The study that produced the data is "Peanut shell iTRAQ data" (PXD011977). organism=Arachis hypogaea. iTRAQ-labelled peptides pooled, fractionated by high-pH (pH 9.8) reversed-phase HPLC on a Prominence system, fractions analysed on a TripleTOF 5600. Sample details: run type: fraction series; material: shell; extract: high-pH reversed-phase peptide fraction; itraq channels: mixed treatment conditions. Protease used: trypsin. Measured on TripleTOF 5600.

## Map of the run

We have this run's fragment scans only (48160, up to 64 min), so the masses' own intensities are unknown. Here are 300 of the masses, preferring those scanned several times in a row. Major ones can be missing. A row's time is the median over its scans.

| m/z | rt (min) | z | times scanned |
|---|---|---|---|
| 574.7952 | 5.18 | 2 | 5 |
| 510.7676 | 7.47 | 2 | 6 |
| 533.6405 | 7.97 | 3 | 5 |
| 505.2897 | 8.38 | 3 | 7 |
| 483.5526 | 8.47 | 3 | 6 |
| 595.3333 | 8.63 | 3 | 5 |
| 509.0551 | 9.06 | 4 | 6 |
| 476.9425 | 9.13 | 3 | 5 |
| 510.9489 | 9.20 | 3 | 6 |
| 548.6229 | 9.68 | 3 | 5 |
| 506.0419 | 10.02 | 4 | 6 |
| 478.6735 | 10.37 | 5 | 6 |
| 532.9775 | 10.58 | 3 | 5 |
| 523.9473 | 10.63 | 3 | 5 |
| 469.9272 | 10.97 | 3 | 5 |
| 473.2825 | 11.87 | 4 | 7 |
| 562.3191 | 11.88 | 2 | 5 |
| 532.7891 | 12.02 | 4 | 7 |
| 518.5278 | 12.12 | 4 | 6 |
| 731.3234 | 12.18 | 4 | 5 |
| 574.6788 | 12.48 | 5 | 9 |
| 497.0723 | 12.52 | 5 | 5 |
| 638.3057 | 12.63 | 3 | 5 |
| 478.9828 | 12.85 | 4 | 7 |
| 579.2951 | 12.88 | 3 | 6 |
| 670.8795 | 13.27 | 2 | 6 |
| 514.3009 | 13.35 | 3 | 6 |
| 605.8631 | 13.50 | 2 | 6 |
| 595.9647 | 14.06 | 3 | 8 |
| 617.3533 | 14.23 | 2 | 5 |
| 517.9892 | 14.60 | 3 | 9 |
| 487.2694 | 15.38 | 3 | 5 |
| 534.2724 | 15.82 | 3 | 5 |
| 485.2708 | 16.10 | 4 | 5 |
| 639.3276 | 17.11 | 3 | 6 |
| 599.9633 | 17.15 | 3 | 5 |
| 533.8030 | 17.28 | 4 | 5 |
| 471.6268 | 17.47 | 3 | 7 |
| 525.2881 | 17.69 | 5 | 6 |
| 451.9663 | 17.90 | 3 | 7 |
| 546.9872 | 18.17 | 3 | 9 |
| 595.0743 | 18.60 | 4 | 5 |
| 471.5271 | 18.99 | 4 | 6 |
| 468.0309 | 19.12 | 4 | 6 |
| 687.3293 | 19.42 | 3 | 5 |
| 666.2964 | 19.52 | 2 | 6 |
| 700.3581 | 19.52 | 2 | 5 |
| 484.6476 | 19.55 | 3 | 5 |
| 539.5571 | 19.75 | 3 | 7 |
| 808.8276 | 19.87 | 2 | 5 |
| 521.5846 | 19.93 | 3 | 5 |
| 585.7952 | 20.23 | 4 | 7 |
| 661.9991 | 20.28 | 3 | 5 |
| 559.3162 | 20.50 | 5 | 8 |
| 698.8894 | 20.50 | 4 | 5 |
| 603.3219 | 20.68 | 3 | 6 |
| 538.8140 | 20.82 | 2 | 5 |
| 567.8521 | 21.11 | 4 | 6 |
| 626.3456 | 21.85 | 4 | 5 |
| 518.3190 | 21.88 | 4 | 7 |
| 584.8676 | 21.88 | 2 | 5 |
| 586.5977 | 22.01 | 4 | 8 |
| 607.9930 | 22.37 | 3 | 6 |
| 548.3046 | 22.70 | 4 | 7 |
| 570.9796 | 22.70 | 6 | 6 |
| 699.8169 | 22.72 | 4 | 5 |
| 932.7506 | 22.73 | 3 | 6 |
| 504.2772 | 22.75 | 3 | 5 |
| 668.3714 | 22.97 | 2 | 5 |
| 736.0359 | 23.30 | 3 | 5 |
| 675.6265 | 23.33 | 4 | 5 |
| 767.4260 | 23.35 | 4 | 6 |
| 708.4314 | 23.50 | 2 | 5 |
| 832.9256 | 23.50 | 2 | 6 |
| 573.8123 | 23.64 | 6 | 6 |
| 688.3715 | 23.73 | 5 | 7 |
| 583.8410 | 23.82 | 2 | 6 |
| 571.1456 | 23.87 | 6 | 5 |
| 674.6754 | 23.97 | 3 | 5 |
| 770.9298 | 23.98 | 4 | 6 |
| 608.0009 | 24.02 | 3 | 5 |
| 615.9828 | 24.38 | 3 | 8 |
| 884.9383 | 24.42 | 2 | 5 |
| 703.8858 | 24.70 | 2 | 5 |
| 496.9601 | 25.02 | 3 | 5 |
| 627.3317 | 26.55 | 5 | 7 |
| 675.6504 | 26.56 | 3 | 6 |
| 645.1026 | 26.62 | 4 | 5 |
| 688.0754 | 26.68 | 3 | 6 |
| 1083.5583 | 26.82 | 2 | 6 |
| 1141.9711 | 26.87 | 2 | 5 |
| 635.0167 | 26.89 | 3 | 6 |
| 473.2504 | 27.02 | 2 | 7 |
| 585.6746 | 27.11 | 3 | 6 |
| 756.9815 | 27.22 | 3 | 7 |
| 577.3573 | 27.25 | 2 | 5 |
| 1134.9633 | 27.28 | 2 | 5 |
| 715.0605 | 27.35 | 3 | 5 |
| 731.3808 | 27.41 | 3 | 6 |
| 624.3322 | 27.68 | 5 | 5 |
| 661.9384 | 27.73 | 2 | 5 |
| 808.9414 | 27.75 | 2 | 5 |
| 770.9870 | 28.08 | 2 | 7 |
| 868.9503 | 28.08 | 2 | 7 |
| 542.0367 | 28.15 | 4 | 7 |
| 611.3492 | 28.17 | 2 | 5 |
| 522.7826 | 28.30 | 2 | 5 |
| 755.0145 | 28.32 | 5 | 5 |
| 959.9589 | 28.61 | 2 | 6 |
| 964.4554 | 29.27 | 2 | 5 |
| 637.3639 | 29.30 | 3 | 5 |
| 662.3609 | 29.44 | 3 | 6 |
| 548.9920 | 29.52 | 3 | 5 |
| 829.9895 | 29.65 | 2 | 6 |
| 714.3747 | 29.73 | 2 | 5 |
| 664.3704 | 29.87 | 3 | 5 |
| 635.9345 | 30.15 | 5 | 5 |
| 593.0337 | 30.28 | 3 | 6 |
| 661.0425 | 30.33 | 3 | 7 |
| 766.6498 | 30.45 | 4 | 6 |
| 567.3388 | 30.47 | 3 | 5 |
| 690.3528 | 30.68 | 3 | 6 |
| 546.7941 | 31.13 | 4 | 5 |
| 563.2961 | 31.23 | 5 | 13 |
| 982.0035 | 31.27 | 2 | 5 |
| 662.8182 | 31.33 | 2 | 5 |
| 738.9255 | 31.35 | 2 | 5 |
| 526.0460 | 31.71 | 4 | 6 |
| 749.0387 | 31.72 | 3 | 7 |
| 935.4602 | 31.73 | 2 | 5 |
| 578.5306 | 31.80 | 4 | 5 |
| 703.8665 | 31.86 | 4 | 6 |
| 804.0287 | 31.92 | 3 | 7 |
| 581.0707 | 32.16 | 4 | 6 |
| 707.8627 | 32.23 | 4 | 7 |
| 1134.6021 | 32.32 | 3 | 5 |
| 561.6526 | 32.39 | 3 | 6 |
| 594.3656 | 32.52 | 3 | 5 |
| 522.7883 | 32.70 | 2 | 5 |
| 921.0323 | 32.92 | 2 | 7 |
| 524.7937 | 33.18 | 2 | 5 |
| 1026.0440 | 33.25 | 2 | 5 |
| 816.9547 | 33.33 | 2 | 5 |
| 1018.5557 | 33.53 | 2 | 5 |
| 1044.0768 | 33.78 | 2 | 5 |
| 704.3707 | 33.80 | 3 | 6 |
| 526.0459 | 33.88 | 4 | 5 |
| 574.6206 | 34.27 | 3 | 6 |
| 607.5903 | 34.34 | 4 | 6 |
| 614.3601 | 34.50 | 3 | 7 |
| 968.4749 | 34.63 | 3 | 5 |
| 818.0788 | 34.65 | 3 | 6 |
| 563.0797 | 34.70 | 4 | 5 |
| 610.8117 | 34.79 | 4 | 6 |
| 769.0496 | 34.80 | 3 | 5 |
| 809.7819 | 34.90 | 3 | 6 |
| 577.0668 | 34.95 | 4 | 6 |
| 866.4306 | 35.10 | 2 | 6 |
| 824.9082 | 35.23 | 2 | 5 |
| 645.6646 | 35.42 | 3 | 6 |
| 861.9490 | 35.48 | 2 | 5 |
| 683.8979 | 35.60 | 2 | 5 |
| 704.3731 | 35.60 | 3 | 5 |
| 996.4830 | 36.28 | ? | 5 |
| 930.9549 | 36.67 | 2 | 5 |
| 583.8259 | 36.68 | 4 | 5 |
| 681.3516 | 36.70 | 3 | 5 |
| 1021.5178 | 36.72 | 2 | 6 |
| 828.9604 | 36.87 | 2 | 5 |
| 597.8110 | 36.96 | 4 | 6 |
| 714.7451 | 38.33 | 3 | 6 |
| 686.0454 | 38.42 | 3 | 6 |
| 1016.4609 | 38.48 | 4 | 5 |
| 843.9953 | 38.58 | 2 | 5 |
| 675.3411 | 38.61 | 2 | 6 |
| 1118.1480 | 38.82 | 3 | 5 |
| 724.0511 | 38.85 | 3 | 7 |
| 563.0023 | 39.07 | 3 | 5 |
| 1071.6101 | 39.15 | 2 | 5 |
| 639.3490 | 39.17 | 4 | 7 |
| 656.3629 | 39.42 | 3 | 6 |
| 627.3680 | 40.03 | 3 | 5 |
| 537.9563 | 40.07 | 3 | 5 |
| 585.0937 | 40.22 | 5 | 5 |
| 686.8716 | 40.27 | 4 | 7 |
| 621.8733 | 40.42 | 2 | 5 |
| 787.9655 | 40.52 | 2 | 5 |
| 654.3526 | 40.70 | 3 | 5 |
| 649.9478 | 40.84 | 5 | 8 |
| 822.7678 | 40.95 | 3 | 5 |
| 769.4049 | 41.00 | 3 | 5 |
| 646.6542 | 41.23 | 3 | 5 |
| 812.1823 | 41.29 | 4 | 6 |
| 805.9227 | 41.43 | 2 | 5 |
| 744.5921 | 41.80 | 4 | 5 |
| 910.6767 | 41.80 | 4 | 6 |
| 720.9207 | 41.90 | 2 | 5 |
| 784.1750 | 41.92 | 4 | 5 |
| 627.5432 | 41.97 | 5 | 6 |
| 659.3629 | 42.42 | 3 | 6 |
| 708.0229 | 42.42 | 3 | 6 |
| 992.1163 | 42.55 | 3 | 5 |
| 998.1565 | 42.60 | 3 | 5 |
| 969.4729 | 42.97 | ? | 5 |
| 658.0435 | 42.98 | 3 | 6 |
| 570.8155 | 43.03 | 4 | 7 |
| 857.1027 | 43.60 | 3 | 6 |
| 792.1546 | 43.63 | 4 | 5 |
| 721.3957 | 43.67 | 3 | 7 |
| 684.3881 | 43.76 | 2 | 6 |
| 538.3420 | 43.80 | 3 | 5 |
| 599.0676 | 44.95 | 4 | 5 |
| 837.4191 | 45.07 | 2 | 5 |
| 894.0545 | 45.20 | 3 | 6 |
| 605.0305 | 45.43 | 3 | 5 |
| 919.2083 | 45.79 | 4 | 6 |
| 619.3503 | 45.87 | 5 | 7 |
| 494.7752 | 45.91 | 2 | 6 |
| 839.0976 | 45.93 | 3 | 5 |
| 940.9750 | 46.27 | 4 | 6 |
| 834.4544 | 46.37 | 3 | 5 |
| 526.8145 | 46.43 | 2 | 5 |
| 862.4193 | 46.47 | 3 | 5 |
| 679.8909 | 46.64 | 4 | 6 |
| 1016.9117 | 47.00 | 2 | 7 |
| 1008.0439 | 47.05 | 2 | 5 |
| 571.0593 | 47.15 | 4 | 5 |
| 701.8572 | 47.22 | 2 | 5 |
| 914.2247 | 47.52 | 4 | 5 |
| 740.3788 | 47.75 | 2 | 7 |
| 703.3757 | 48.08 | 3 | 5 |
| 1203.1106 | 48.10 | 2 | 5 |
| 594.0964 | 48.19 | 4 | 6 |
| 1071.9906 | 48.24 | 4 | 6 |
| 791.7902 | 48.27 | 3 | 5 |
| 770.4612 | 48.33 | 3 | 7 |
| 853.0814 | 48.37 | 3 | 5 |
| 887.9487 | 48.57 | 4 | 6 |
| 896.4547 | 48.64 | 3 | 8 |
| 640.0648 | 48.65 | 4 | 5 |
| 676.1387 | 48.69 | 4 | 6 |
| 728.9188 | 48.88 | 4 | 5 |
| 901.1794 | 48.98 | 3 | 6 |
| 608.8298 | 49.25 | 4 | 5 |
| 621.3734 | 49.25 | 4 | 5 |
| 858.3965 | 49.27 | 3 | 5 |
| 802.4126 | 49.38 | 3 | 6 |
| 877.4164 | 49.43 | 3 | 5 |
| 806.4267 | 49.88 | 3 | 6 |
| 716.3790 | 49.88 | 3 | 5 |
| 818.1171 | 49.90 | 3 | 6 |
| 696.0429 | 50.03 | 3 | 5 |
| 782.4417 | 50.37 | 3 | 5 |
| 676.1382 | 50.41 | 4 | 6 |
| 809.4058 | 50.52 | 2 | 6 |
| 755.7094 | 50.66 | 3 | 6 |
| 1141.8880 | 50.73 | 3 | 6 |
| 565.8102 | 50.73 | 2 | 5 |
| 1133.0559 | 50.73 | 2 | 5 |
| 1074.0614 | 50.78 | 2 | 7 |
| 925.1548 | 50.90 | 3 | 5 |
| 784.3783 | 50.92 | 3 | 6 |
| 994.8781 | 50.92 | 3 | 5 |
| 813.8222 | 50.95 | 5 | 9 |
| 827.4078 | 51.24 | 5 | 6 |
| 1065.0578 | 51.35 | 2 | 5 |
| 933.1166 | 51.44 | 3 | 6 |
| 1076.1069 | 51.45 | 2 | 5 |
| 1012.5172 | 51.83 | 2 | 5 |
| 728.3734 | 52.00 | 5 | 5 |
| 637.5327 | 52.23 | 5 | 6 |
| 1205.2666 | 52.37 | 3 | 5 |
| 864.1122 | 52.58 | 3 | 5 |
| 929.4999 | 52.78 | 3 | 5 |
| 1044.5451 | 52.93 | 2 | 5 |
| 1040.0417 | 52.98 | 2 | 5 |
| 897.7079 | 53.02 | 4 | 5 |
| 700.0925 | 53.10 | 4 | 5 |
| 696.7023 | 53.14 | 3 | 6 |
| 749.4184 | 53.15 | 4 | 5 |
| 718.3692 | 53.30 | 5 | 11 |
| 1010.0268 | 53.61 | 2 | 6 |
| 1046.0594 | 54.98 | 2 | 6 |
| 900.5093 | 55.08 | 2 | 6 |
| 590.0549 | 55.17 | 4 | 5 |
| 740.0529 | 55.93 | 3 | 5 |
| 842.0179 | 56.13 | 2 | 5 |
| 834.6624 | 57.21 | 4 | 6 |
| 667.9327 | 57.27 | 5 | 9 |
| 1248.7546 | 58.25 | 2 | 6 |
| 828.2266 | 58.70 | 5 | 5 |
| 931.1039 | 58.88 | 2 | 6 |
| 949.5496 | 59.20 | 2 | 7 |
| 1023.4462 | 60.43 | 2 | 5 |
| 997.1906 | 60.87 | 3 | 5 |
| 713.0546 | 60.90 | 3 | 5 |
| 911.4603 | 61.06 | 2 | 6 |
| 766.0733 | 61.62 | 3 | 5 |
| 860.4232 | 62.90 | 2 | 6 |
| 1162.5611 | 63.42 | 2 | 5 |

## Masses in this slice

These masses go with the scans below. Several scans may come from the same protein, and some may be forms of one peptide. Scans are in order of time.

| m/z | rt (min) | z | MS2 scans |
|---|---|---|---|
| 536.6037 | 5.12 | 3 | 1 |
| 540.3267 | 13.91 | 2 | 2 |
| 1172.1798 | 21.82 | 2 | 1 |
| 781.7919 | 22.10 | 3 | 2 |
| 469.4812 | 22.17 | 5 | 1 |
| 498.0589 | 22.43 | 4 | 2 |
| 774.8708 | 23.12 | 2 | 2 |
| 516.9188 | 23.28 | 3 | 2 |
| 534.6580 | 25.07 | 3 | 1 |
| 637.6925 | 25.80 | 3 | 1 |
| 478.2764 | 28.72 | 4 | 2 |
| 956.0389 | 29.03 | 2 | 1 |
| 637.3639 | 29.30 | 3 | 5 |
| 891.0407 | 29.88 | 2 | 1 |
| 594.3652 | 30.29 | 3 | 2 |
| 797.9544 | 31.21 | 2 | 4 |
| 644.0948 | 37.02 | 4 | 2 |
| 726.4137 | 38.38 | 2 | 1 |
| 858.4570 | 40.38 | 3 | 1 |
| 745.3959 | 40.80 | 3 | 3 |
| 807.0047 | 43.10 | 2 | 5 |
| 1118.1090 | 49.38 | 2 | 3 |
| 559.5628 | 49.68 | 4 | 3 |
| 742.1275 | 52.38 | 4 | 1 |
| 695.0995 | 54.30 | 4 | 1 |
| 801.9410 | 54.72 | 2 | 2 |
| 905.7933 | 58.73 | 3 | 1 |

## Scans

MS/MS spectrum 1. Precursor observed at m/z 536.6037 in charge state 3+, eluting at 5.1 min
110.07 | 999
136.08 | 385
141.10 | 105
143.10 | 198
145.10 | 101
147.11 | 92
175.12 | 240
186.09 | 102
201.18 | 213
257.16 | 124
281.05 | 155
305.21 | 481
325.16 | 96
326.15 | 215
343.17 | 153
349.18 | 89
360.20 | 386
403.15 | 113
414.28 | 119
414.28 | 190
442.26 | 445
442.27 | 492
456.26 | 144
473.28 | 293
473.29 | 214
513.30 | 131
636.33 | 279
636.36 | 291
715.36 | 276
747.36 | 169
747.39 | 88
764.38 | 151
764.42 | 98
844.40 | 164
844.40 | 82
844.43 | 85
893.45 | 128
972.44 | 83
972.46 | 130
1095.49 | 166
Fragment assignments: Imm-H = 110.07; Imm-Y = 136.08; y(1) = 175.12; b(2)^2 = 257.16; cleaved tag = 305.21; y(3)-NH3 = 343.17; b(4)-H2O^2 = 349.18; y(3) = 360.20; a(1) = 414.28; b(1) = 442.27; y(4)-NH3 = 456.26; y(4) = 473.28; b(2) = 513.30; y(5) = 636.36; b(4) = 715.36; y(6)-NH3 = 747.39; y(6) = 764.42; b(5) = 844.40; y(7) = 893.45; b(6) = 972.46; y(9) = 1095.49
Putative IDs:
1. (+304.21)-HASDEQYLGQR | confident
Protein: Lipoxygenase (Ahy_A09g045482, A0A445BMH6)

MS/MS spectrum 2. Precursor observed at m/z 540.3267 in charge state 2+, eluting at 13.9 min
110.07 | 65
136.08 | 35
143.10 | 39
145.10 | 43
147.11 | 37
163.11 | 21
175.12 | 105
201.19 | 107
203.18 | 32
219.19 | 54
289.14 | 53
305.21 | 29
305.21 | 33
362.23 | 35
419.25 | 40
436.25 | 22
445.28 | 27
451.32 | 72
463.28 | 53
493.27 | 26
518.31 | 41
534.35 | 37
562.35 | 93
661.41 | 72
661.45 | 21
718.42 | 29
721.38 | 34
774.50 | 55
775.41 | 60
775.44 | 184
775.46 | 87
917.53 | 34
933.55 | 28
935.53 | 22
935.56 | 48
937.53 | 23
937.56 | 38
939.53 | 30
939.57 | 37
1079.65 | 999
Fragment assignments: y(1) = 175.12; y(2)-NH3 = 289.14; cleaved tag = 305.21; b(1) = 362.23; y(3) = 419.25; b(2) = 463.28; y(4) = 518.31; a(3) = 534.35; b(3) = 562.35; b(4) = 661.41; y(6) = 718.42; b(5) = 774.50; precursor = 1079.65
Putative IDs:
1. (+304.21)-GTVVLMR | confident
Protein: Lipoxygenase (Ahy_A09g045482, A0A445BMH6)

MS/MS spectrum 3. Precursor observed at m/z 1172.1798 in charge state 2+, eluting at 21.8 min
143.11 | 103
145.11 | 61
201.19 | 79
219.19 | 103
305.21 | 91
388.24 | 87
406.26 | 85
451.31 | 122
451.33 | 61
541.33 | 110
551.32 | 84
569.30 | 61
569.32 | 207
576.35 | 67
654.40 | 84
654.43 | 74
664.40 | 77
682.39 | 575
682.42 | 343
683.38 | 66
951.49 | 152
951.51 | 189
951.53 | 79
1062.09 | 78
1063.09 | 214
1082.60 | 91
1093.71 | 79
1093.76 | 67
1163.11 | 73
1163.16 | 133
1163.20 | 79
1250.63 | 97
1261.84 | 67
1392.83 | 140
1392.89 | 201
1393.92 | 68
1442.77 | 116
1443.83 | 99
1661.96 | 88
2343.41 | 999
Fragment assignments: cleaved tag = 305.21; b(1) = 406.26; a(2) = 541.33; b(2)-H2O = 551.32; b(2) = 569.32; b(3)-H2O = 664.40; b(3) = 682.42; b(6) = 951.51; y(4) = 1093.76; precursor-H2O^2 = 1163.20; b(9) = 1250.63; y(6) = 1261.84; y(7) = 1392.89; b(11)-H2O = 1442.77; y(10) = 1661.96
Putative IDs:
1. (+304.21)-TYLPGDMPAPLK(+304.21)K(+304.21) | confident
Protein: Lipoxygenase (Ahy_A09g045482, A0A445BMH6)

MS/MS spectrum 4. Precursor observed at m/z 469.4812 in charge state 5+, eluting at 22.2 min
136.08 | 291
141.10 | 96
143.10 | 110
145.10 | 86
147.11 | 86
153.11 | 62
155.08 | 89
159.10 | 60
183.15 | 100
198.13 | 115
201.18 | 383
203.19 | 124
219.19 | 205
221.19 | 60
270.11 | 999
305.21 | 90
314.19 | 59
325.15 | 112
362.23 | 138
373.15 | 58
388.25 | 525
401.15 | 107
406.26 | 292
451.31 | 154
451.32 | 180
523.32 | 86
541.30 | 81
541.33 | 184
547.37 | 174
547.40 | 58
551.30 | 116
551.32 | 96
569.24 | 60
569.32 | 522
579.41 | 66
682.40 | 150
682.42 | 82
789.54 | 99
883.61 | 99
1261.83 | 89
Same neutral mass as scan 3, at another charge and at about the same time. The peaks in common include that scan's b(1), b(2) and y(6).
Fragment assignments: Imm-Y = 136.08; cleaved tag = 305.21; b(1) = 406.26; y(1) = 451.32; a(2) = 541.33; y(4)^2 = 547.37; b(2)-H2O = 551.32; b(2) = 569.32; b(3) = 682.40; y(2) = 883.61; y(6) = 1261.83
Putative IDs:
1. (+304.21)-TYLPGDMPAPLK(+304.21)K(+304.21) | confident
Protein: Lipoxygenase (Ahy_A09g045482, A0A445BMH6)

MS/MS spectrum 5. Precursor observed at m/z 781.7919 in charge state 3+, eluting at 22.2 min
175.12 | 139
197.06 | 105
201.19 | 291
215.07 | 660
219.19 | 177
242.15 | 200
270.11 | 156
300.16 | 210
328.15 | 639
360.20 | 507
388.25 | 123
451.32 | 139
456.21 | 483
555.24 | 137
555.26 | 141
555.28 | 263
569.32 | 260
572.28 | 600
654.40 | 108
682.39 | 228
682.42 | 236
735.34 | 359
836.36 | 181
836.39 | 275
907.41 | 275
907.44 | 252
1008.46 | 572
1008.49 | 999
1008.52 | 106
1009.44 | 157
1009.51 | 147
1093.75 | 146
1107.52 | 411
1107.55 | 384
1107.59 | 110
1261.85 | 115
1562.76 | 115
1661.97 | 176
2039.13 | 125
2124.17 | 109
The same neutral mass as scan 3, in a different charge state and at about the same time. Recurring here: scan 3's b(2), b(3), y(4), y(6) and y(10).
Fragment assignments: y(1) = 451.32; b(2) = 569.32; a(3) = 654.40; b(3) = 682.42; y(4) = 1093.75; y(6) = 1261.85; y(10) = 1661.97
Putative IDs:
1. (+304.21)-TYLPGDMPAPLK(+304.21)K(+304.21) | probable
Protein: Lipoxygenase (Ahy_A09g045482, A0A445BMH6)

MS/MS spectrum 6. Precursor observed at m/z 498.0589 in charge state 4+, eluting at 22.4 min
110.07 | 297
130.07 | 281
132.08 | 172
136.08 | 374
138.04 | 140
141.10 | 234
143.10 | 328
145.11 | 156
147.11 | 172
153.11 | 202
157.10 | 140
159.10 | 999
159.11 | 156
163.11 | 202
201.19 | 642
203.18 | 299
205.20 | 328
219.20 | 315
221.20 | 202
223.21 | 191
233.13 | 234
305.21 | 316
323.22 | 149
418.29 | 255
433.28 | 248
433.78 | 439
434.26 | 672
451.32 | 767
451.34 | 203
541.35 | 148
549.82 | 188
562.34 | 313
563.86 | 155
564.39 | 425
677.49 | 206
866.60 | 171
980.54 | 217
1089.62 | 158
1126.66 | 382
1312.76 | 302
Fragment assignments: Imm-Y = 136.08; b(2)^2 = 433.78; b(1) = 434.26; y(1) = 451.32; y(6)^2 = 562.34; y(3) = 677.49; b(4) = 1126.66; b(5) = 1312.76
Putative IDs:
1. (+304.21)-EK(+304.21)PYWIIK(+304.21) | confident
Protein: Cysteine proteinase (Ahy_B03g068061, A0A445A8I2)

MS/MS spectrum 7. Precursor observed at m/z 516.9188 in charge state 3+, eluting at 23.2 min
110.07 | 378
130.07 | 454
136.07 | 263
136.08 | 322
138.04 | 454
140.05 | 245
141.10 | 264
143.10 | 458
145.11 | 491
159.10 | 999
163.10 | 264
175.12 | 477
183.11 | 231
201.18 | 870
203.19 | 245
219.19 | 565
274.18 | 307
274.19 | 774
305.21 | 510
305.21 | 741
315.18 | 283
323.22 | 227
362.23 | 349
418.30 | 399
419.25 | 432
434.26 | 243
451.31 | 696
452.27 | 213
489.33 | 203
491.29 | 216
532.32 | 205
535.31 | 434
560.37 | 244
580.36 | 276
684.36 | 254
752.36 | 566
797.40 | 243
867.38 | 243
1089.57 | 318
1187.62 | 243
Fragment assignments: y(1) = 175.12; y(2) = 274.19; cleaved tag = 305.21; b(2) = 535.31; y(6) = 752.36; b(4) = 797.40; y(7) = 867.38
Putative IDs:
1. (+304.21)-TEFDSFEDVR | confident
Protein: Lipoxygenase (Ahy_A09g045482, A0A445BMH6)

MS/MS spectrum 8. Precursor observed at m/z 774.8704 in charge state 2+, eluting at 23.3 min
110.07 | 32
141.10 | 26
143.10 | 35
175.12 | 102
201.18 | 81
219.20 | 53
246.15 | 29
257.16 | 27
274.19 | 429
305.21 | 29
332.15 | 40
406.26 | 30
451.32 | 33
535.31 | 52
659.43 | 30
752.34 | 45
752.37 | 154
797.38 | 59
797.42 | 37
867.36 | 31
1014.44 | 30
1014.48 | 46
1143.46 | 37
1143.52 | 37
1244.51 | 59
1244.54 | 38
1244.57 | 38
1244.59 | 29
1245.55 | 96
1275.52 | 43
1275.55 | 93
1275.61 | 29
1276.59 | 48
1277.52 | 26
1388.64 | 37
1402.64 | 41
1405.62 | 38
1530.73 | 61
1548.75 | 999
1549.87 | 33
Same neutral mass as scan 7, at another charge and at about the same time. Recurring here: that scan's b(2), y(1), y(2) and y(6).
Fragment assignments: y(1) = 175.12; y(2)-NH3 = 257.16; y(2) = 274.19; cleaved tag = 305.21; b(1) = 406.26; b(2) = 535.31; y(6) = 752.37; y(8) = 1014.44; b(8) = 1275.55; precursor = 1548.75
Putative IDs:
1. (+304.21)-TEFDSFEDVR | confident
Protein: Lipoxygenase (Ahy_A09g045482, A0A445BMH6)

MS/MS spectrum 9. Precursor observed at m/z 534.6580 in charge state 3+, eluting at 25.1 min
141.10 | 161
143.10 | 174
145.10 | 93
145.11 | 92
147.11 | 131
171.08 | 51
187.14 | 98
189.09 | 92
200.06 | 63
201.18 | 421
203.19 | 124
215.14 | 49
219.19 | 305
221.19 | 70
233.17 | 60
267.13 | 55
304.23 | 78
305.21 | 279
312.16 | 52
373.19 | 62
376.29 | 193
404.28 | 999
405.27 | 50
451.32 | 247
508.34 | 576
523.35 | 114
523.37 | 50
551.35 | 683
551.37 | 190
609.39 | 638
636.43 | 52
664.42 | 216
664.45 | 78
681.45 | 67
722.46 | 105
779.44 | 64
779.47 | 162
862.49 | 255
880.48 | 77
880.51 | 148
Fragment assignments: cleaved tag = 305.21; a(1) = 376.29; b(1) = 404.28; y(1) = 451.32; y(2) = 508.34; a(2) = 523.35; b(2) = 551.35; y(3) = 609.39; a(3) = 636.43; b(3) = 664.42; y(4) = 722.46; b(4) = 779.47; b(5)-H2O = 862.49; b(5) = 880.51
Putative IDs:
1. (+304.21)-VFLN(+0.98)TITGK(+304.21) | confident
Protein: a variant or close relative of Lipoxygenase (Ahy_A09g045482, A0A445BMH6)

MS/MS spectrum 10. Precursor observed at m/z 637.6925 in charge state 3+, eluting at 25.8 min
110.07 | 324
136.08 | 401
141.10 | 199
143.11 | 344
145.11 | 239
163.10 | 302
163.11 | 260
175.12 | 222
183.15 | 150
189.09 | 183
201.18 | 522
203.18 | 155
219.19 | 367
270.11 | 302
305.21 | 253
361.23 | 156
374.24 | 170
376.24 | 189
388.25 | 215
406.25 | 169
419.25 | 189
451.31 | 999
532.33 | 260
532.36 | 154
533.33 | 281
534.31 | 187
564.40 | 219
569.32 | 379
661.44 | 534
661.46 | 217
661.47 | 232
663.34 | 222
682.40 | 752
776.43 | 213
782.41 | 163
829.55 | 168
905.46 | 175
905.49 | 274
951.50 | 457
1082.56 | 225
Relative to scan 3, the neutral mass is about 432.29 Da lighter. The peaks in common include that scan's b(1), b(2) and b(6). Shifted by that mass: that scan's y(4) to 661.46 (y(3) here), y(6) to 829.55 (y(5) here).
Fragment assignments: Imm-Y = 136.08; b(1) = 406.25; y(1) = 451.31; y(2) = 564.40; b(2) = 569.32; y(3) = 661.46; b(3) = 682.40; y(5) = 829.55; b(6) = 951.50; b(7) = 1082.56
Putative IDs:
1. (+304.21)-TYLPGDMPAPLK(+304.21) | confident
Protein: Lipoxygenase (Ahy_A09g045482, A0A445BMH6)

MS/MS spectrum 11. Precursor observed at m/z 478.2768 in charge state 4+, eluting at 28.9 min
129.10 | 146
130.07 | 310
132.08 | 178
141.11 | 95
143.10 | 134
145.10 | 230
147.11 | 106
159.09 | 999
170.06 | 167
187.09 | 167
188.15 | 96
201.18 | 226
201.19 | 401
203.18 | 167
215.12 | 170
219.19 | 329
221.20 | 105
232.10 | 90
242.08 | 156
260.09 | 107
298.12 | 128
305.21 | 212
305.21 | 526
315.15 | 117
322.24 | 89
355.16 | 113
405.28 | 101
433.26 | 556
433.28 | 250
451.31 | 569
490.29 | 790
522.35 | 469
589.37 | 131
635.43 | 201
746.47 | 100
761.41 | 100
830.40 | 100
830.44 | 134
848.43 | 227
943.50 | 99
Fragment assignments: Imm-W = 159.09; int. DGS = 260.09; cleaved tag = 305.21; a(1) = 405.28; b(1) = 433.26; y(1) = 451.31; b(2) = 490.29; y(2) = 522.35; b(3) = 589.37; y(3) = 635.43; y(4)-NH3 = 746.47; b(5) = 761.41; b(6)-H2O = 830.44; b(6) = 848.43; b(7)-H2O = 943.50
Putative IDs:
1. (+304.21)-QGVDGSIWQLAK(+304.21) | confident
Protein: Lipoxygenase (Ahy_A09g045482, A0A445BMH6)

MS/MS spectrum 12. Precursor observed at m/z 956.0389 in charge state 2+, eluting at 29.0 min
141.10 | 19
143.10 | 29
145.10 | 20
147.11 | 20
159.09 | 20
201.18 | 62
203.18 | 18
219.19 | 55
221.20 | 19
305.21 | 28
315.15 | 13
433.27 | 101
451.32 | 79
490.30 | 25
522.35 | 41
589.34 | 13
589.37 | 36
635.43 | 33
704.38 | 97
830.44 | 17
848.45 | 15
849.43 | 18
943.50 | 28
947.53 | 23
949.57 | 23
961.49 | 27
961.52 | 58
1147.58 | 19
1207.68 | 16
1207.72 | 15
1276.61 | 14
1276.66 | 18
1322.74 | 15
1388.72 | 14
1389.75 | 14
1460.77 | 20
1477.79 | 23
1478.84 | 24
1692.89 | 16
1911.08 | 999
Relative to scan 11, this peptide measures about 0.99 Da heavier. Shared peaks include that scan's b(1), b(2), b(3), b(6), y(1), y(2) and y(3).
Fragment assignments: Imm-W = 159.09; cleaved tag = 305.21; b(1) = 433.27; y(1) = 451.32; b(2) = 490.30; y(2) = 522.35; b(3) = 589.37; y(3) = 635.43; b(4) = 704.38; b(6)-H2O = 830.44; b(6) = 848.45; b(7)-H2O = 943.50; precursor-NH3^2 = 947.53; b(7) = 961.52; y(8) = 1207.68; b(9) = 1276.66; y(9) = 1322.74; b(10) = 1389.75; b(11) = 1460.77; y(11) = 1478.84; precursor = 1911.08
Putative IDs:
1. (+304.21)-QGVDGSIWQ(+0.98)LAK(+304.21) | probable
Protein: Lipoxygenase (Ahy_A09g045482, A0A445BMH6)

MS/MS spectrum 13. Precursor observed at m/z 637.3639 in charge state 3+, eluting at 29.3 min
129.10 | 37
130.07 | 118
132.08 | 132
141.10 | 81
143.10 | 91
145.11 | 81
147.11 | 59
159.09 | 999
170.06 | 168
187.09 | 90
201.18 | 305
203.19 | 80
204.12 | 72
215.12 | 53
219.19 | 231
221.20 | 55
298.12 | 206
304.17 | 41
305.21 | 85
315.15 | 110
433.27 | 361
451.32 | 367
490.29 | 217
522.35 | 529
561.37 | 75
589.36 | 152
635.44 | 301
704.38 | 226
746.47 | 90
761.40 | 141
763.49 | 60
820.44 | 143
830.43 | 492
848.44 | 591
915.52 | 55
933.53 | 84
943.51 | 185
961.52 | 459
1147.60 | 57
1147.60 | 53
Same neutral mass as scan 11, in a different charge state and at about the same time. Recurring here: scan 11's b(1), b(2), b(3), b(5), b(6), y(1), y(2) and y(3).
Fragment assignments: cleaved tag = 305.21; b(1) = 433.27; y(1) = 451.32; b(2) = 490.29; y(2) = 522.35; a(3) = 561.37; b(3) = 589.36; y(3) = 635.44; b(4) = 704.38; y(4)-NH3 = 746.47; b(5) = 761.40; y(4) = 763.49; a(6) = 820.44; b(6)-H2O = 830.43; b(6) = 848.44; a(7) = 933.53; b(7)-H2O = 943.51; b(7) = 961.52; b(8) = 1147.60
Putative IDs:
1. (+304.21)-QGVDGSIWQLAK(+304.21) | confident
Protein: Lipoxygenase (Ahy_A09g045482, A0A445BMH6)

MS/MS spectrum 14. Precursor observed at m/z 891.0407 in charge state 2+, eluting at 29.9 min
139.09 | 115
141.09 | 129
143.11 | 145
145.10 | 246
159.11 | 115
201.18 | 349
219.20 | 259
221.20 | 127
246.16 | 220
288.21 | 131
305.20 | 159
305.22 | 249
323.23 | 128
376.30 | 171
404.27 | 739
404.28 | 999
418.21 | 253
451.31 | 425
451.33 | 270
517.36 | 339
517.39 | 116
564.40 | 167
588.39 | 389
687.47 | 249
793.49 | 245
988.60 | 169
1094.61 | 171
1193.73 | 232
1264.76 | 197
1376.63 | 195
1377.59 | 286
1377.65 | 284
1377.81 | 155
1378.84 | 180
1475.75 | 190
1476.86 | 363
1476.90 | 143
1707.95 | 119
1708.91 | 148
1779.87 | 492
Fragment assignments: b(1) = 404.28; y(1) = 451.31; b(2) = 517.36; y(2) = 564.40; b(3) = 588.39; b(4) = 687.47; b(7) = 988.60; y(9) = 1193.73; y(10) = 1264.76; y(11) = 1377.81
Putative IDs:
1. (+304.21)-VIAVSDVTGAIK(+304.21) | confident
Protein: Glutamate dehydrogenase (Ahy_A06g029260, A0A445CSV5)

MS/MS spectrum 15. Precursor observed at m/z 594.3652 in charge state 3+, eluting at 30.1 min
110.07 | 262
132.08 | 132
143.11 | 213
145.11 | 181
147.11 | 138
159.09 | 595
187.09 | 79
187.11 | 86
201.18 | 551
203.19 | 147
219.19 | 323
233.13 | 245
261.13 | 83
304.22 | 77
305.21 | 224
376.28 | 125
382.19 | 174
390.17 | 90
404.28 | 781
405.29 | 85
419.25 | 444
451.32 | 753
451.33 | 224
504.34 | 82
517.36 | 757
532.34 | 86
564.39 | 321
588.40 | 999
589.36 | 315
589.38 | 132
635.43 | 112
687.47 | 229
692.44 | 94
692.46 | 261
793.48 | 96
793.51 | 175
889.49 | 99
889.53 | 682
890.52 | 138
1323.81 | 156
The same neutral mass as scan 14, in a different charge state and at about the same time. Recurring here: that scan's b(1), b(2), b(3), b(4), y(1) and y(2).
Fragment assignments: cleaved tag = 305.21; a(1) = 376.28; b(1) = 404.28; y(1) = 451.32; b(2) = 517.36; y(2) = 564.39; b(3) = 588.40; y(3) = 635.43; b(4) = 687.47; y(4) = 692.46; y(5) = 793.51; b(6) = 889.53
Putative IDs:
1. (+304.21)-VIAVSDVTGAIK(+304.21) | confident
Protein: Glutamate dehydrogenase (Ahy_A06g029260, A0A445CSV5)

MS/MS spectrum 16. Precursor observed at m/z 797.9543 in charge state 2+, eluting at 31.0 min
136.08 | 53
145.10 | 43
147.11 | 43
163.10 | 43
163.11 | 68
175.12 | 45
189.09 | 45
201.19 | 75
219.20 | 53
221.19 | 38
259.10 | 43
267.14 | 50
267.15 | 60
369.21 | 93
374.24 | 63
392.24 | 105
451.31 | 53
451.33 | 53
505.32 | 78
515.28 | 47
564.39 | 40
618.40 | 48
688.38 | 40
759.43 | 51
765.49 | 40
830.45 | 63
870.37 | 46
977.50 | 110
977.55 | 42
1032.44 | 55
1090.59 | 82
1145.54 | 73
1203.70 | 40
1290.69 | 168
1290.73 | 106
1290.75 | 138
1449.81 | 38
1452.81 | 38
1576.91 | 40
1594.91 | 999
Fragment assignments: b(1) = 392.24; b(2) = 505.32; b(3) = 618.40; y(7) = 688.38; b(4) = 765.49; y(9) = 830.45; y(10) = 977.50; y(11) = 1090.59; y(12) = 1203.70; precursor = 1594.91
Putative IDs:
1. (+304.21)-SILFAAVGTAGQR | probable
Protein: Aldehyde dehydrogenase family 7 member A1 (Ahy_B03g065343, A0A445A1D6)

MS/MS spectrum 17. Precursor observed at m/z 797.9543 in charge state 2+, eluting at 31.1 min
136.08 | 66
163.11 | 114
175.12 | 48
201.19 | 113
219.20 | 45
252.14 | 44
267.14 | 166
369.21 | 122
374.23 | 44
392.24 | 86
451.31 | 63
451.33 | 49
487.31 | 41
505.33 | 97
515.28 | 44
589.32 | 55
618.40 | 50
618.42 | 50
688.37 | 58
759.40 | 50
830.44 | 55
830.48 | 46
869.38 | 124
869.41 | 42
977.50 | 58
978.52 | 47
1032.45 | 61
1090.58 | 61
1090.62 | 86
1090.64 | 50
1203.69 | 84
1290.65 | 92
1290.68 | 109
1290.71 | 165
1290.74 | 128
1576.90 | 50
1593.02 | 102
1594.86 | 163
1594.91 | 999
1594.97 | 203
The same precursor as scan 16 and at about the same time. The peaks in common include that scan's b(1), b(2), b(3), y(7), y(9), y(10) and y(12).
Fragment assignments: y(1) = 175.12; b(1) = 392.24; b(2)-H2O = 487.31; b(2) = 505.33; b(3) = 618.42; y(7) = 688.37; y(8) = 759.40; y(9) = 830.44; y(10) = 977.50; y(11) = 1090.62; y(12) = 1203.69; precursor = 1594.91
Putative IDs:
1. (+304.21)-SILFAAVGTAGQR | confident
Protein: Aldehyde dehydrogenase family 7 member A1 (Ahy_B03g065343, A0A445A1D6)

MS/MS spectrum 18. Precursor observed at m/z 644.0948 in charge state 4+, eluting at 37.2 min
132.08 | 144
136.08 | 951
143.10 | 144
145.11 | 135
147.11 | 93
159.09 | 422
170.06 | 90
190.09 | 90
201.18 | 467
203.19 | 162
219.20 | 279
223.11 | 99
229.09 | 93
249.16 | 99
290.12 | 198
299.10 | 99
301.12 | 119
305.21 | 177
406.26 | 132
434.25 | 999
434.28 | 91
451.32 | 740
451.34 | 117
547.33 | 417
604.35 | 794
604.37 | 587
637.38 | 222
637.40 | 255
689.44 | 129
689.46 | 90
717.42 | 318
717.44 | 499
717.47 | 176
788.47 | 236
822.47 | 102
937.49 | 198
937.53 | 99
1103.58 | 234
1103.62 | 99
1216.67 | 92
Fragment assignments: Imm-Y = 136.08; Imm-W = 159.09; cleaved tag = 305.21; a(1) = 406.26; b(1) = 434.25; y(1)-NH3 = 434.28; y(1) = 451.32; b(2) = 547.33; b(3) = 604.35; y(2) = 637.40; a(4) = 689.44; b(4) = 717.44; b(5) = 788.47; y(4) = 822.47; y(5) = 937.49; b(8) = 1103.62; b(9) = 1216.67
Putative IDs:
1. (+304.21)-EIGLASNNIGSYIN(+0.98)GQWK(+304.21) | probable
Protein: Aldehyde dehydrogenase family 7 member A1 (Ahy_B03g065343, A0A445A1D6)

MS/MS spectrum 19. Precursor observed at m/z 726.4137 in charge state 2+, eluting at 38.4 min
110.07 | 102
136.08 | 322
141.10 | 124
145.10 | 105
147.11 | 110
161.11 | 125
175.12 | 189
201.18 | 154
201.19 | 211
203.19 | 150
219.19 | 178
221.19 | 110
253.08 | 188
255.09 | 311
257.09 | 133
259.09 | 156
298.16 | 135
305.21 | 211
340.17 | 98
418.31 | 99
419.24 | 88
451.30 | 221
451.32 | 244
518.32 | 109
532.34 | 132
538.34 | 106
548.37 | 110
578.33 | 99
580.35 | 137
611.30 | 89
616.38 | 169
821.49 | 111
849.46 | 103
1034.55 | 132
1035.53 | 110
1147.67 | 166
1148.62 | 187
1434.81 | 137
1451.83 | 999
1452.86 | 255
Fragment assignments: y(1) = 175.12; b(2) = 532.34; y(7) = 849.46; y(9) = 1034.55; precursor = 1451.83
Putative IDs:
1. (+304.21)-LNASMIMLVR | probable
Protein: NAD-dependent epimerase/dehydratase domain-containing protein (Ahy_B07g087064, A0A444YB57)

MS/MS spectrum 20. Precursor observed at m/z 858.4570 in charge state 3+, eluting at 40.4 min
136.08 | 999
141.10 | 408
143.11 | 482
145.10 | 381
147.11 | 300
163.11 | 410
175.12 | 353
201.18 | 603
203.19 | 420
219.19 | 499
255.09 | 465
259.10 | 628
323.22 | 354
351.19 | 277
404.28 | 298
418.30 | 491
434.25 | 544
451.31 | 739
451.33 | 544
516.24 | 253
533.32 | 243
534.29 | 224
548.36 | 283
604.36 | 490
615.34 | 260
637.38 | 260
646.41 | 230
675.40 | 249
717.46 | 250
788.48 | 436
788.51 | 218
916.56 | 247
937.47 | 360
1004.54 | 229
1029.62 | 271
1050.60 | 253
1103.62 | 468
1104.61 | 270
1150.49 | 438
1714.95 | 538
Fragment assignments: Imm-Y = 136.08; b(1) = 434.25; b(3) = 604.36; b(4) = 717.46; b(5) = 788.48; y(6) = 1050.60
Putative IDs:
1. (+304.21)-EIGLASNNIGSYIN(+0.98)GQWK(+304.21) | possible
Protein: Aldehyde dehydrogenase family 7 member A1 (Ahy_B03g065343, A0A445A1D6), if the peptide is right

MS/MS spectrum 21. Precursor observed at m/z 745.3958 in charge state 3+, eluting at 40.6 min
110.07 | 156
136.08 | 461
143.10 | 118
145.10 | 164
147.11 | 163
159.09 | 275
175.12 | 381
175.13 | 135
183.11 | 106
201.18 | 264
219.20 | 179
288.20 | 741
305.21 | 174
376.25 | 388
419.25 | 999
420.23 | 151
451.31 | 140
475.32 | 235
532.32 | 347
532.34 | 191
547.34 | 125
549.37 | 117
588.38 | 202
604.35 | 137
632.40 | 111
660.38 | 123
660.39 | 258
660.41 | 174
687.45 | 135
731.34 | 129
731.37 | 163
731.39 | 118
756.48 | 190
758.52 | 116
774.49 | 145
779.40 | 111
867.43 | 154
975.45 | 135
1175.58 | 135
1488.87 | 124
Fragment assignments: Imm-W = 159.09; y(1) = 175.12; cleaved tag = 305.21; b(1) = 376.25; b(2) = 475.32; y(7) = 731.37; b(5)-H2O = 756.48; b(5) = 774.49; y(9) = 975.45
Putative IDs:
1. (+304.21)-AVIVSWVTVDEPGSSEVR | probable
Protein: Purple acid phosphatase (Ahy_B03g067423, A0A445A6R4)

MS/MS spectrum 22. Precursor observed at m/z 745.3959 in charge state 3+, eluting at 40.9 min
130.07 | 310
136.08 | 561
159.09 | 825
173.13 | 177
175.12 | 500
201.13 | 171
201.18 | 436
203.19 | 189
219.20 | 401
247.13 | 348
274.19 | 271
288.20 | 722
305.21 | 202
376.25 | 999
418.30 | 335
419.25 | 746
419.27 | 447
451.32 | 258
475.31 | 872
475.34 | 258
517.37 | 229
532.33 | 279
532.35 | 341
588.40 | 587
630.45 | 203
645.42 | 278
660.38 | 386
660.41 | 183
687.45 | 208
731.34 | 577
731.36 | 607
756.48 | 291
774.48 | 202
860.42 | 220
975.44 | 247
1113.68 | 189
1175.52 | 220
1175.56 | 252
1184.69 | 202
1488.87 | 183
The same precursor as scan 21 and at about the same time. Shared peaks include scan 21's b(1), y(1), y(7) and y(9).
Fragment assignments: Imm-W = 159.09; y(1) = 175.12; y(2) = 274.19; cleaved tag = 305.21; b(1) = 376.25; b(2) = 475.31; b(3) = 588.40; y(7) = 731.36; b(5)-H2O = 756.48; y(8) = 860.42; y(9) = 975.44; y(11) = 1175.56
Putative IDs:
1. (+304.21)-AVIVSWVTVDEPGSSEVR | confident
Protein: Purple acid phosphatase (Ahy_B03g067423, A0A445A6R4)

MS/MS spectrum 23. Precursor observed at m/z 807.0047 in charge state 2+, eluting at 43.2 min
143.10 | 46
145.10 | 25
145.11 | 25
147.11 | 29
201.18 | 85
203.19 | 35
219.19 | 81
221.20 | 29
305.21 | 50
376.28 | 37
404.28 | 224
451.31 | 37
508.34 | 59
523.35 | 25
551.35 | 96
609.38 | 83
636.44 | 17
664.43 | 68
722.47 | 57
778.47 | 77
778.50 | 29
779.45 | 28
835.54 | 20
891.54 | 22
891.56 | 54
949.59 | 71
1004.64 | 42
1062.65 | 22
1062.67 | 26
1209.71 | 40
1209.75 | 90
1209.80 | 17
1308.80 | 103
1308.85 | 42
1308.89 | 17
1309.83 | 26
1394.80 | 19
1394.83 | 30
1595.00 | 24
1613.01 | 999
Fragment assignments: a(1) = 376.28; b(1) = 404.28; y(1) = 451.31; y(2) = 508.34; a(2) = 523.35; b(2) = 551.35; y(3) = 609.38; a(3) = 636.44; b(3) = 664.43; y(4) = 722.47; b(4) = 778.47; y(5) = 835.54; b(5) = 891.56; y(6) = 949.59; b(6) = 1004.64; y(7) = 1062.67; y(8) = 1209.75; precursor = 1613.01
Putative IDs:
1. (+304.21)-VFLNIITGK(+304.21) | confident
Protein: Lipoxygenase (Ahy_A09g045482, A0A445BMH6)

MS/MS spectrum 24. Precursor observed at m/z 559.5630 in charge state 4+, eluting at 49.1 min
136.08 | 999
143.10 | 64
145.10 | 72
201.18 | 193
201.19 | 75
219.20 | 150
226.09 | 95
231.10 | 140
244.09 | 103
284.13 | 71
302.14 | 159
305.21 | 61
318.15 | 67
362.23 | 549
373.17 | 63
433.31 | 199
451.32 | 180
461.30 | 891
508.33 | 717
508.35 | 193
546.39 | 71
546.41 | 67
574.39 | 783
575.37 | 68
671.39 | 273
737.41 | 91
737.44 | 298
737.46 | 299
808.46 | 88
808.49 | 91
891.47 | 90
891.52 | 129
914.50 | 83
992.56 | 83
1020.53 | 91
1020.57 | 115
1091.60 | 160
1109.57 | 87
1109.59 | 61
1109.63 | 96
Fragment assignments: Imm-Y = 136.08; int. TE = 231.10; int. NE = 244.09; int. ATE-H2O = 284.13; int. ATE = 302.14; b(1) = 362.23; int. ATEA = 373.17; a(2) = 433.31; y(1) = 451.32; b(2) = 461.30; y(2) = 508.33; a(3) = 546.39; b(3) = 574.39; y(3) = 671.39; b(4) = 737.46; b(5) = 808.49; b(6)-H2O = 891.52; y(5) = 914.50; b(7)-H2O = 1020.57; b(8)-H2O = 1091.60; b(8) = 1109.63
Putative IDs:
1. (+304.21)-GVLYATEAVLNEYGK(+304.21) | confident
Protein: Glutamate dehydrogenase (Ahy_A06g029260, A0A445CSV5)

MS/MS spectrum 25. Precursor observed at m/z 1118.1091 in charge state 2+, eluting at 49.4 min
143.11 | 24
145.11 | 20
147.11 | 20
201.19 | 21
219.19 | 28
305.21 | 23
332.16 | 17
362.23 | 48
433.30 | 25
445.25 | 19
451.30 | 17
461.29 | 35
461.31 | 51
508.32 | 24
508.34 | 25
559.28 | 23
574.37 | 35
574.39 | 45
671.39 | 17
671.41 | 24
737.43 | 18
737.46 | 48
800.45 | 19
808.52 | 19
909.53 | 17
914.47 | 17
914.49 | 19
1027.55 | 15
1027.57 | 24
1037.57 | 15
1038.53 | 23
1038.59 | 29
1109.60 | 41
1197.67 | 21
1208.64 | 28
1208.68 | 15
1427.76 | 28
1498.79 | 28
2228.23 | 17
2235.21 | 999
The same neutral mass as scan 24, in a different charge state and at about the same time. Recurring here: scan 24's b(1), b(2), b(3), b(4), y(2) and y(5).
Fragment assignments: cleaved tag = 305.21; b(1) = 362.23; a(2) = 433.30; b(2) = 461.31; y(2) = 508.34; b(3) = 574.39; y(3) = 671.41; b(4) = 737.46; y(4) = 800.45; b(6) = 909.53; y(5) = 914.49; y(6) = 1027.57; b(7) = 1038.59; b(8) = 1109.60; y(8) = 1197.67; b(9) = 1208.68; y(10) = 1427.76; y(11) = 1498.79
Putative IDs:
1. (+304.21)-GVLYATEAVLNEYGK(+304.21) | confident
Protein: Glutamate dehydrogenase (Ahy_A06g029260, A0A445CSV5)

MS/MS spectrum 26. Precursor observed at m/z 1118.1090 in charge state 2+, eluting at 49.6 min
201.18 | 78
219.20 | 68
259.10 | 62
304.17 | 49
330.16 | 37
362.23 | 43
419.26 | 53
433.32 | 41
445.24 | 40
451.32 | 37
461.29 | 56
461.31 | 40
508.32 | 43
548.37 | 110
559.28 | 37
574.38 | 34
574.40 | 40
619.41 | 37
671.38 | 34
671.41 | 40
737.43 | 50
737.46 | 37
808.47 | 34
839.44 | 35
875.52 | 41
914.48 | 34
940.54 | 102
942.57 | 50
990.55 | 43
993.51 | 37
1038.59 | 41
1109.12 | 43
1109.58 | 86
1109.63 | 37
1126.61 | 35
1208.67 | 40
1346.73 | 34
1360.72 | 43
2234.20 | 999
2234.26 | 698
Same precursor as scan 25 and at about the same time. Recurring here: scan 25's b(1), b(3), b(4), b(7), b(9), y(3) and y(5).
Fragment assignments: b(1) = 362.23; a(2) = 433.32; y(1) = 451.32; b(3) = 574.38; y(3) = 671.41; b(4) = 737.46; b(5) = 808.47; y(5) = 914.48; b(7) = 1038.59; precursor-H2O^2 = 1109.12; b(8) = 1109.63; b(9) = 1208.67
Putative IDs:
1. (+304.21)-GVLYATEAVLNEYGK(+304.21) | probable
Protein: Glutamate dehydrogenase (Ahy_A06g029260, A0A445CSV5)

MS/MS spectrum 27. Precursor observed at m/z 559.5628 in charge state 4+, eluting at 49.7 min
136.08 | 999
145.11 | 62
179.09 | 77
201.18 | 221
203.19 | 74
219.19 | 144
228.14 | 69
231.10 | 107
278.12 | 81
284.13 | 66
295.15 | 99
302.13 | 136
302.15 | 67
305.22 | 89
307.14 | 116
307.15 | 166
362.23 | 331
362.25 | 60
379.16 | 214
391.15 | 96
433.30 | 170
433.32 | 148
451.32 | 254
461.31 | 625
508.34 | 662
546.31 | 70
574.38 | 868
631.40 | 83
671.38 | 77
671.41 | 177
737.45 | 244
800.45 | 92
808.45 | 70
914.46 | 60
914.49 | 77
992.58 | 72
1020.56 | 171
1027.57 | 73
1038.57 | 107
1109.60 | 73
The same precursor as scan 24. Shared peaks include that scan's b(1), b(2), b(3), b(4), y(1), y(2) and y(5).
Fragment assignments: Imm-Y = 136.08; int. TE = 231.10; int. ATE = 302.13; b(1) = 362.23; a(2) = 433.32; y(1) = 451.32; b(2) = 461.31; y(2) = 508.34; b(3) = 574.38; y(3) = 671.41; b(4) = 737.45; y(4) = 800.45; y(5) = 914.49; b(7)-H2O = 1020.56; y(6) = 1027.57; b(7) = 1038.57; b(8) = 1109.60
Putative IDs:
1. (+304.21)-GVLYATEAVLNEYGK(+304.21) | confident
Protein: Glutamate dehydrogenase (Ahy_A06g029260, A0A445CSV5)

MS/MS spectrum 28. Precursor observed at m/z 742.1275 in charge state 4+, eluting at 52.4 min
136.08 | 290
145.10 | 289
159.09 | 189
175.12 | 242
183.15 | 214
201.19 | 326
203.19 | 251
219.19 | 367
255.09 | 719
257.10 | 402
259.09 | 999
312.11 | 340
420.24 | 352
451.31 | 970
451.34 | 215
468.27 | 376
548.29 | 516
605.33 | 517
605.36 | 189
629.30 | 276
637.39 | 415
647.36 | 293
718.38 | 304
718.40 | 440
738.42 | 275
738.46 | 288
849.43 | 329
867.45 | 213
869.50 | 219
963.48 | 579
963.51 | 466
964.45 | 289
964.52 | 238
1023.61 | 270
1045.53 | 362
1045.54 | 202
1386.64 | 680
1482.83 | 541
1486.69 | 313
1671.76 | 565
Fragment assignments: Imm-Y = 136.08; Imm-W = 159.09; y(1) = 451.31; b(1) = 468.27; b(2) = 605.33; b(8)^2 = 629.30; y(2) = 637.39; y(3) = 738.46; y(4) = 869.50; b(6) = 1045.53; b(9) = 1386.64; b(12) = 1671.76
Putative IDs:
1. (+304.21)-YHPEVDPDEVN(+0.98)ALAQLMTWK(+304.21) | possible
2. (+304.21)-YHPEVDPDEVNALAQLMTWK(+304.21) at M+1 | unlikely
3. (+304.21)-YHPEVDPDEVNALAQ(+0.98)LMTWK(+304.21) | unlikely
Protein: Glutamate dehydrogenase (Ahy_A06g029260, A0A445CSV5)

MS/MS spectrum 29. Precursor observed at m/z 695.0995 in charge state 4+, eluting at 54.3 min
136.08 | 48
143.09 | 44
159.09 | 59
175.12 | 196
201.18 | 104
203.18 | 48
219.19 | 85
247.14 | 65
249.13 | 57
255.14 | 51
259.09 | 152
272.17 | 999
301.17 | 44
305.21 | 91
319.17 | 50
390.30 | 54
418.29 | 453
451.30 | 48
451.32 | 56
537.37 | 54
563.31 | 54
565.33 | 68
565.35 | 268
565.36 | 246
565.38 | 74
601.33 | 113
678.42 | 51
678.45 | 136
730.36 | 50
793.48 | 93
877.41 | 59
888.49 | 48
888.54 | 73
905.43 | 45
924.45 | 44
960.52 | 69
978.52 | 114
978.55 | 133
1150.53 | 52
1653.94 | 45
Fragment assignments: cleaved tag = 305.21; a(1) = 390.30; b(1) = 418.29; y(1) = 451.32; y(2) = 565.36
Putative IDs:
1. (+304.21)-LAATVMANNNNNNHNNNSNK(+304.21) | possible
2. (+304.21)-PTGFDRFGFPLASRWATFM(+15.99)PR | unlikely
More than one peptide fits the precursor and some of the fragments.
Protein: Uncharacterized protein (Ahy_B06g086104, A0A444YWP9), if the peptide is right

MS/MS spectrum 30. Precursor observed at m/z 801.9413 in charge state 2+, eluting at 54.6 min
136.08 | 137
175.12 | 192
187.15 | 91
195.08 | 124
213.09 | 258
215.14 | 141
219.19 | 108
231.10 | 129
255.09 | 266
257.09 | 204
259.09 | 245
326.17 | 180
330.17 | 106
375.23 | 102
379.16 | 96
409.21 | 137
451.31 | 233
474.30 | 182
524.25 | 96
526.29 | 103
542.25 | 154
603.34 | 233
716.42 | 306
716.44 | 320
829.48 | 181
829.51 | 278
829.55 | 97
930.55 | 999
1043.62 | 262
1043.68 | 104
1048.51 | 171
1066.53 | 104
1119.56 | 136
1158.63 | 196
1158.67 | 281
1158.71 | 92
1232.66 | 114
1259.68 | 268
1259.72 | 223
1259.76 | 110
Fragment assignments: y(1) = 175.12; b(2)-H2O = 213.09; b(2) = 231.10; b(3)-H2O = 326.17; y(3) = 375.23; y(4) = 474.30; b(5)-H2O = 542.25; y(5) = 603.34; y(6) = 716.44; y(7) = 829.51; y(8) = 930.55; y(10) = 1158.67; y(11) = 1259.72
Putative IDs:
1. ETLTDLTIIEVLSR | confident
Protein: Lipoxygenase (Ahy_A09g045482, A0A445BMH6)

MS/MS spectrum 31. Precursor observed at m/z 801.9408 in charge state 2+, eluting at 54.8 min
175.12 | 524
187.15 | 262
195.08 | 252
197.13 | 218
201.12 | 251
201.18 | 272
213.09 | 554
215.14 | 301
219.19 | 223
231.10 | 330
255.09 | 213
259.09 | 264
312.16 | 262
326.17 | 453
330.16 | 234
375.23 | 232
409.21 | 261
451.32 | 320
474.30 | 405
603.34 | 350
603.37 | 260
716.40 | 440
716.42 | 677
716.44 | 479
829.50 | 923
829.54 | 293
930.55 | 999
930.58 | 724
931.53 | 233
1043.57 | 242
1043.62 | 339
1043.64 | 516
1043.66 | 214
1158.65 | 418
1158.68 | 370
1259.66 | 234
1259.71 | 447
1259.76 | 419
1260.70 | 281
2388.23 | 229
Same precursor as scan 30 and at about the same time. Shared peaks include scan 30's y(3), y(4), y(5), y(6), y(7), y(8), y(10) and y(11).
Fragment assignments: y(1) = 175.12; b(2)-H2O = 213.09; b(2) = 231.10; b(3)-H2O = 326.17; y(3) = 375.23; y(4) = 474.30; y(5) = 603.34; y(6) = 716.44; y(7) = 829.50; y(8) = 930.55; y(9) = 1043.64; y(10) = 1158.68; y(11) = 1259.71
Putative IDs:
1. ETLTDLTIIEVLSR | confident
Protein: Lipoxygenase (Ahy_A09g045482, A0A445BMH6)

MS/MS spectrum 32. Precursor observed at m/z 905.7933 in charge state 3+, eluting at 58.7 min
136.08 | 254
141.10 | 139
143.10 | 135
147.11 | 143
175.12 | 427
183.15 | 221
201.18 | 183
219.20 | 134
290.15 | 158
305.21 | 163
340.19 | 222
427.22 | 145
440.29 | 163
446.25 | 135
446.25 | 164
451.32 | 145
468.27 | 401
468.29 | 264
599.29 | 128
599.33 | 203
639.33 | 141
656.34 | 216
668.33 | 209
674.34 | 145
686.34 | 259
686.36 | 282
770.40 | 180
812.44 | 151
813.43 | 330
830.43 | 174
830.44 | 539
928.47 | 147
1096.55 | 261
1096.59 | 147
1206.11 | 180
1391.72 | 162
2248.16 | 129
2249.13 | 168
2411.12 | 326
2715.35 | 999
Fragment assignments: y(1) = 175.12; y(2) = 290.15; cleaved tag = 305.21; int. PIE = 340.19; int. SPIE = 427.22; a(1) = 440.29; y(3) = 446.25; b(1) = 468.27; b(2) = 599.33; y(5)-H2O = 656.34; b(3)-H2O = 668.33; b(3) = 686.34; y(7)-H2O = 812.44; y(7)-NH3 = 813.43; y(7) = 830.44; b(7) = 1096.55; y(12) = 1391.72; y(20) = 2248.16
Putative IDs:
1. (+304.21)-YMSPIEAVEYGIIDGVIDRDR | probable
Protein: ATP-dependent Clp protease proteolytic subunit (Ahy_Scaffold1g107334, A0A444WVF1)

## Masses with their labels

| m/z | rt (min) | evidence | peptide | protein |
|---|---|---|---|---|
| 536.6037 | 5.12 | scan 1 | (+304.21)-HASDEQYLGQR | Lipoxygenase (A0A445BMH6) |
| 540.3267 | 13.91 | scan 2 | (+304.21)-GTVVLMR | Lipoxygenase (A0A445BMH6) |
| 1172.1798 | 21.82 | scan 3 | (+304.21)-TYLPGDMPAPLK(+304.21)K(+304.21) | Lipoxygenase (A0A445BMH6) |
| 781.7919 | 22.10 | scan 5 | (+304.21)-TYLPGDMPAPLK(+304.21)K(+304.21) | Lipoxygenase (A0A445BMH6) |
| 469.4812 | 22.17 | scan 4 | (+304.21)-TYLPGDMPAPLK(+304.21)K(+304.21) | Lipoxygenase (A0A445BMH6) |
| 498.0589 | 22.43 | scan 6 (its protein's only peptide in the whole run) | (+304.21)-EK(+304.21)PYWIIK(+304.21) | Cysteine proteinase (A0A445A8I2) (rests on one peptide) |
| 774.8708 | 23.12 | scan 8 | (+304.21)-TEFDSFEDVR | Lipoxygenase (A0A445BMH6) |
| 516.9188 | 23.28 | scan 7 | (+304.21)-TEFDSFEDVR | Lipoxygenase (A0A445BMH6) |
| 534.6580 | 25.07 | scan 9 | (+304.21)-VFLN(+0.98)TITGK(+304.21) | a variant or close relative of Lipoxygenase (A0A445BMH6) |
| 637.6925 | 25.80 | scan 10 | (+304.21)-TYLPGDMPAPLK(+304.21) | Lipoxygenase (A0A445BMH6) |
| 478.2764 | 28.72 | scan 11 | (+304.21)-QGVDGSIWQLAK(+304.21) | Lipoxygenase (A0A445BMH6) |
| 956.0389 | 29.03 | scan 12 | (+304.21)-QGVDGSIWQ(+0.98)LAK(+304.21) | Lipoxygenase (A0A445BMH6) |
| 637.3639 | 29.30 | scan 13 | (+304.21)-QGVDGSIWQLAK(+304.21) | Lipoxygenase (A0A445BMH6) |
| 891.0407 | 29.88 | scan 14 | (+304.21)-VIAVSDVTGAIK(+304.21) | Glutamate dehydrogenase (A0A445CSV5) |
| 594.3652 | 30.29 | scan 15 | (+304.21)-VIAVSDVTGAIK(+304.21) | Glutamate dehydrogenase (A0A445CSV5) |
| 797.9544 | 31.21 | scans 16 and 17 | (+304.21)-SILFAAVGTAGQR | Aldehyde dehydrogenase family 7 member A1 (A0A445A1D6) |
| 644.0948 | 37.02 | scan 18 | (+304.21)-EIGLASNNIGSYIN(+0.98)GQWK(+304.21) | Aldehyde dehydrogenase family 7 member A1 (A0A445A1D6) |
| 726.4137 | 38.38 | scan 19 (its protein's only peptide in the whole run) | (+304.21)-LNASMIMLVR | NAD-dependent epimerase/dehydratase domain-containing protein (A0A444YB57) (rests on one peptide) |
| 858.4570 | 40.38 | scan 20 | (+304.21)-EIGLASNNIGSYIN(+0.98)GQWK(+304.21) (only a guess) | Aldehyde dehydrogenase family 7 member A1 (A0A445A1D6), if the peptide is right |
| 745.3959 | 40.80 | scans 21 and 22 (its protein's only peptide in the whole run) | (+304.21)-AVIVSWVTVDEPGSSEVR | Purple acid phosphatase (A0A445A6R4) (rests on one peptide) |
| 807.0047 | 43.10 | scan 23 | (+304.21)-VFLNIITGK(+304.21) | Lipoxygenase (A0A445BMH6) |
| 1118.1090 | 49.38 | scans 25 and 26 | (+304.21)-GVLYATEAVLNEYGK(+304.21) | Glutamate dehydrogenase (A0A445CSV5) |
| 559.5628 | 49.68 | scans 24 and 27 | (+304.21)-GVLYATEAVLNEYGK(+304.21) | Glutamate dehydrogenase (A0A445CSV5) |
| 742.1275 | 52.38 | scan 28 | (+304.21)-YHPEVDPDEVN(+0.98)ALAQLMTWK(+304.21) (modification uncertain) | Glutamate dehydrogenase (A0A445CSV5) |
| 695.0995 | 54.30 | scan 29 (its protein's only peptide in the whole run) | (+304.21)-LAATVMANNNNNNHNNNSNK(+304.21) (only a guess) | Uncharacterized protein (A0A444YWP9), if the peptide is right (rests on one peptide) |
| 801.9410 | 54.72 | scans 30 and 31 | ETLTDLTIIEVLSR | Lipoxygenase (A0A445BMH6) |
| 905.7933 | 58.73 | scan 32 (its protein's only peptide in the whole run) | (+304.21)-YMSPIEAVEYGIIDGVIDRDR | ATP-dependent Clp protease proteolytic subunit (A0A444WVF1) (rests on one peptide) |

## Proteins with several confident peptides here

- Scans 1, 2, 3, 4, 5, 7, 8, 9, 10, 11, 12, 13, 23, 30 and 31: 9 peptides of Lipoxygenase (Ahy_A09g045482, A0A445BMH6) or of its close relatives.
- Scans 14, 15, 24, 25, 26, 27 and 28: 3 peptides of Glutamate dehydrogenase (Ahy_A06g029260, A0A445CSV5). These scans cover residues 71-90, 188-202 and 232-243 of its 411 residues.
- Scans 16, 17 and 18: 2 peptides of Aldehyde dehydrogenase family 7 member A1 (Ahy_B03g065343, A0A445A1D6). These scans cover residues 13-30 and 287-299 of its 516 residues. Scan 20 may belong here too.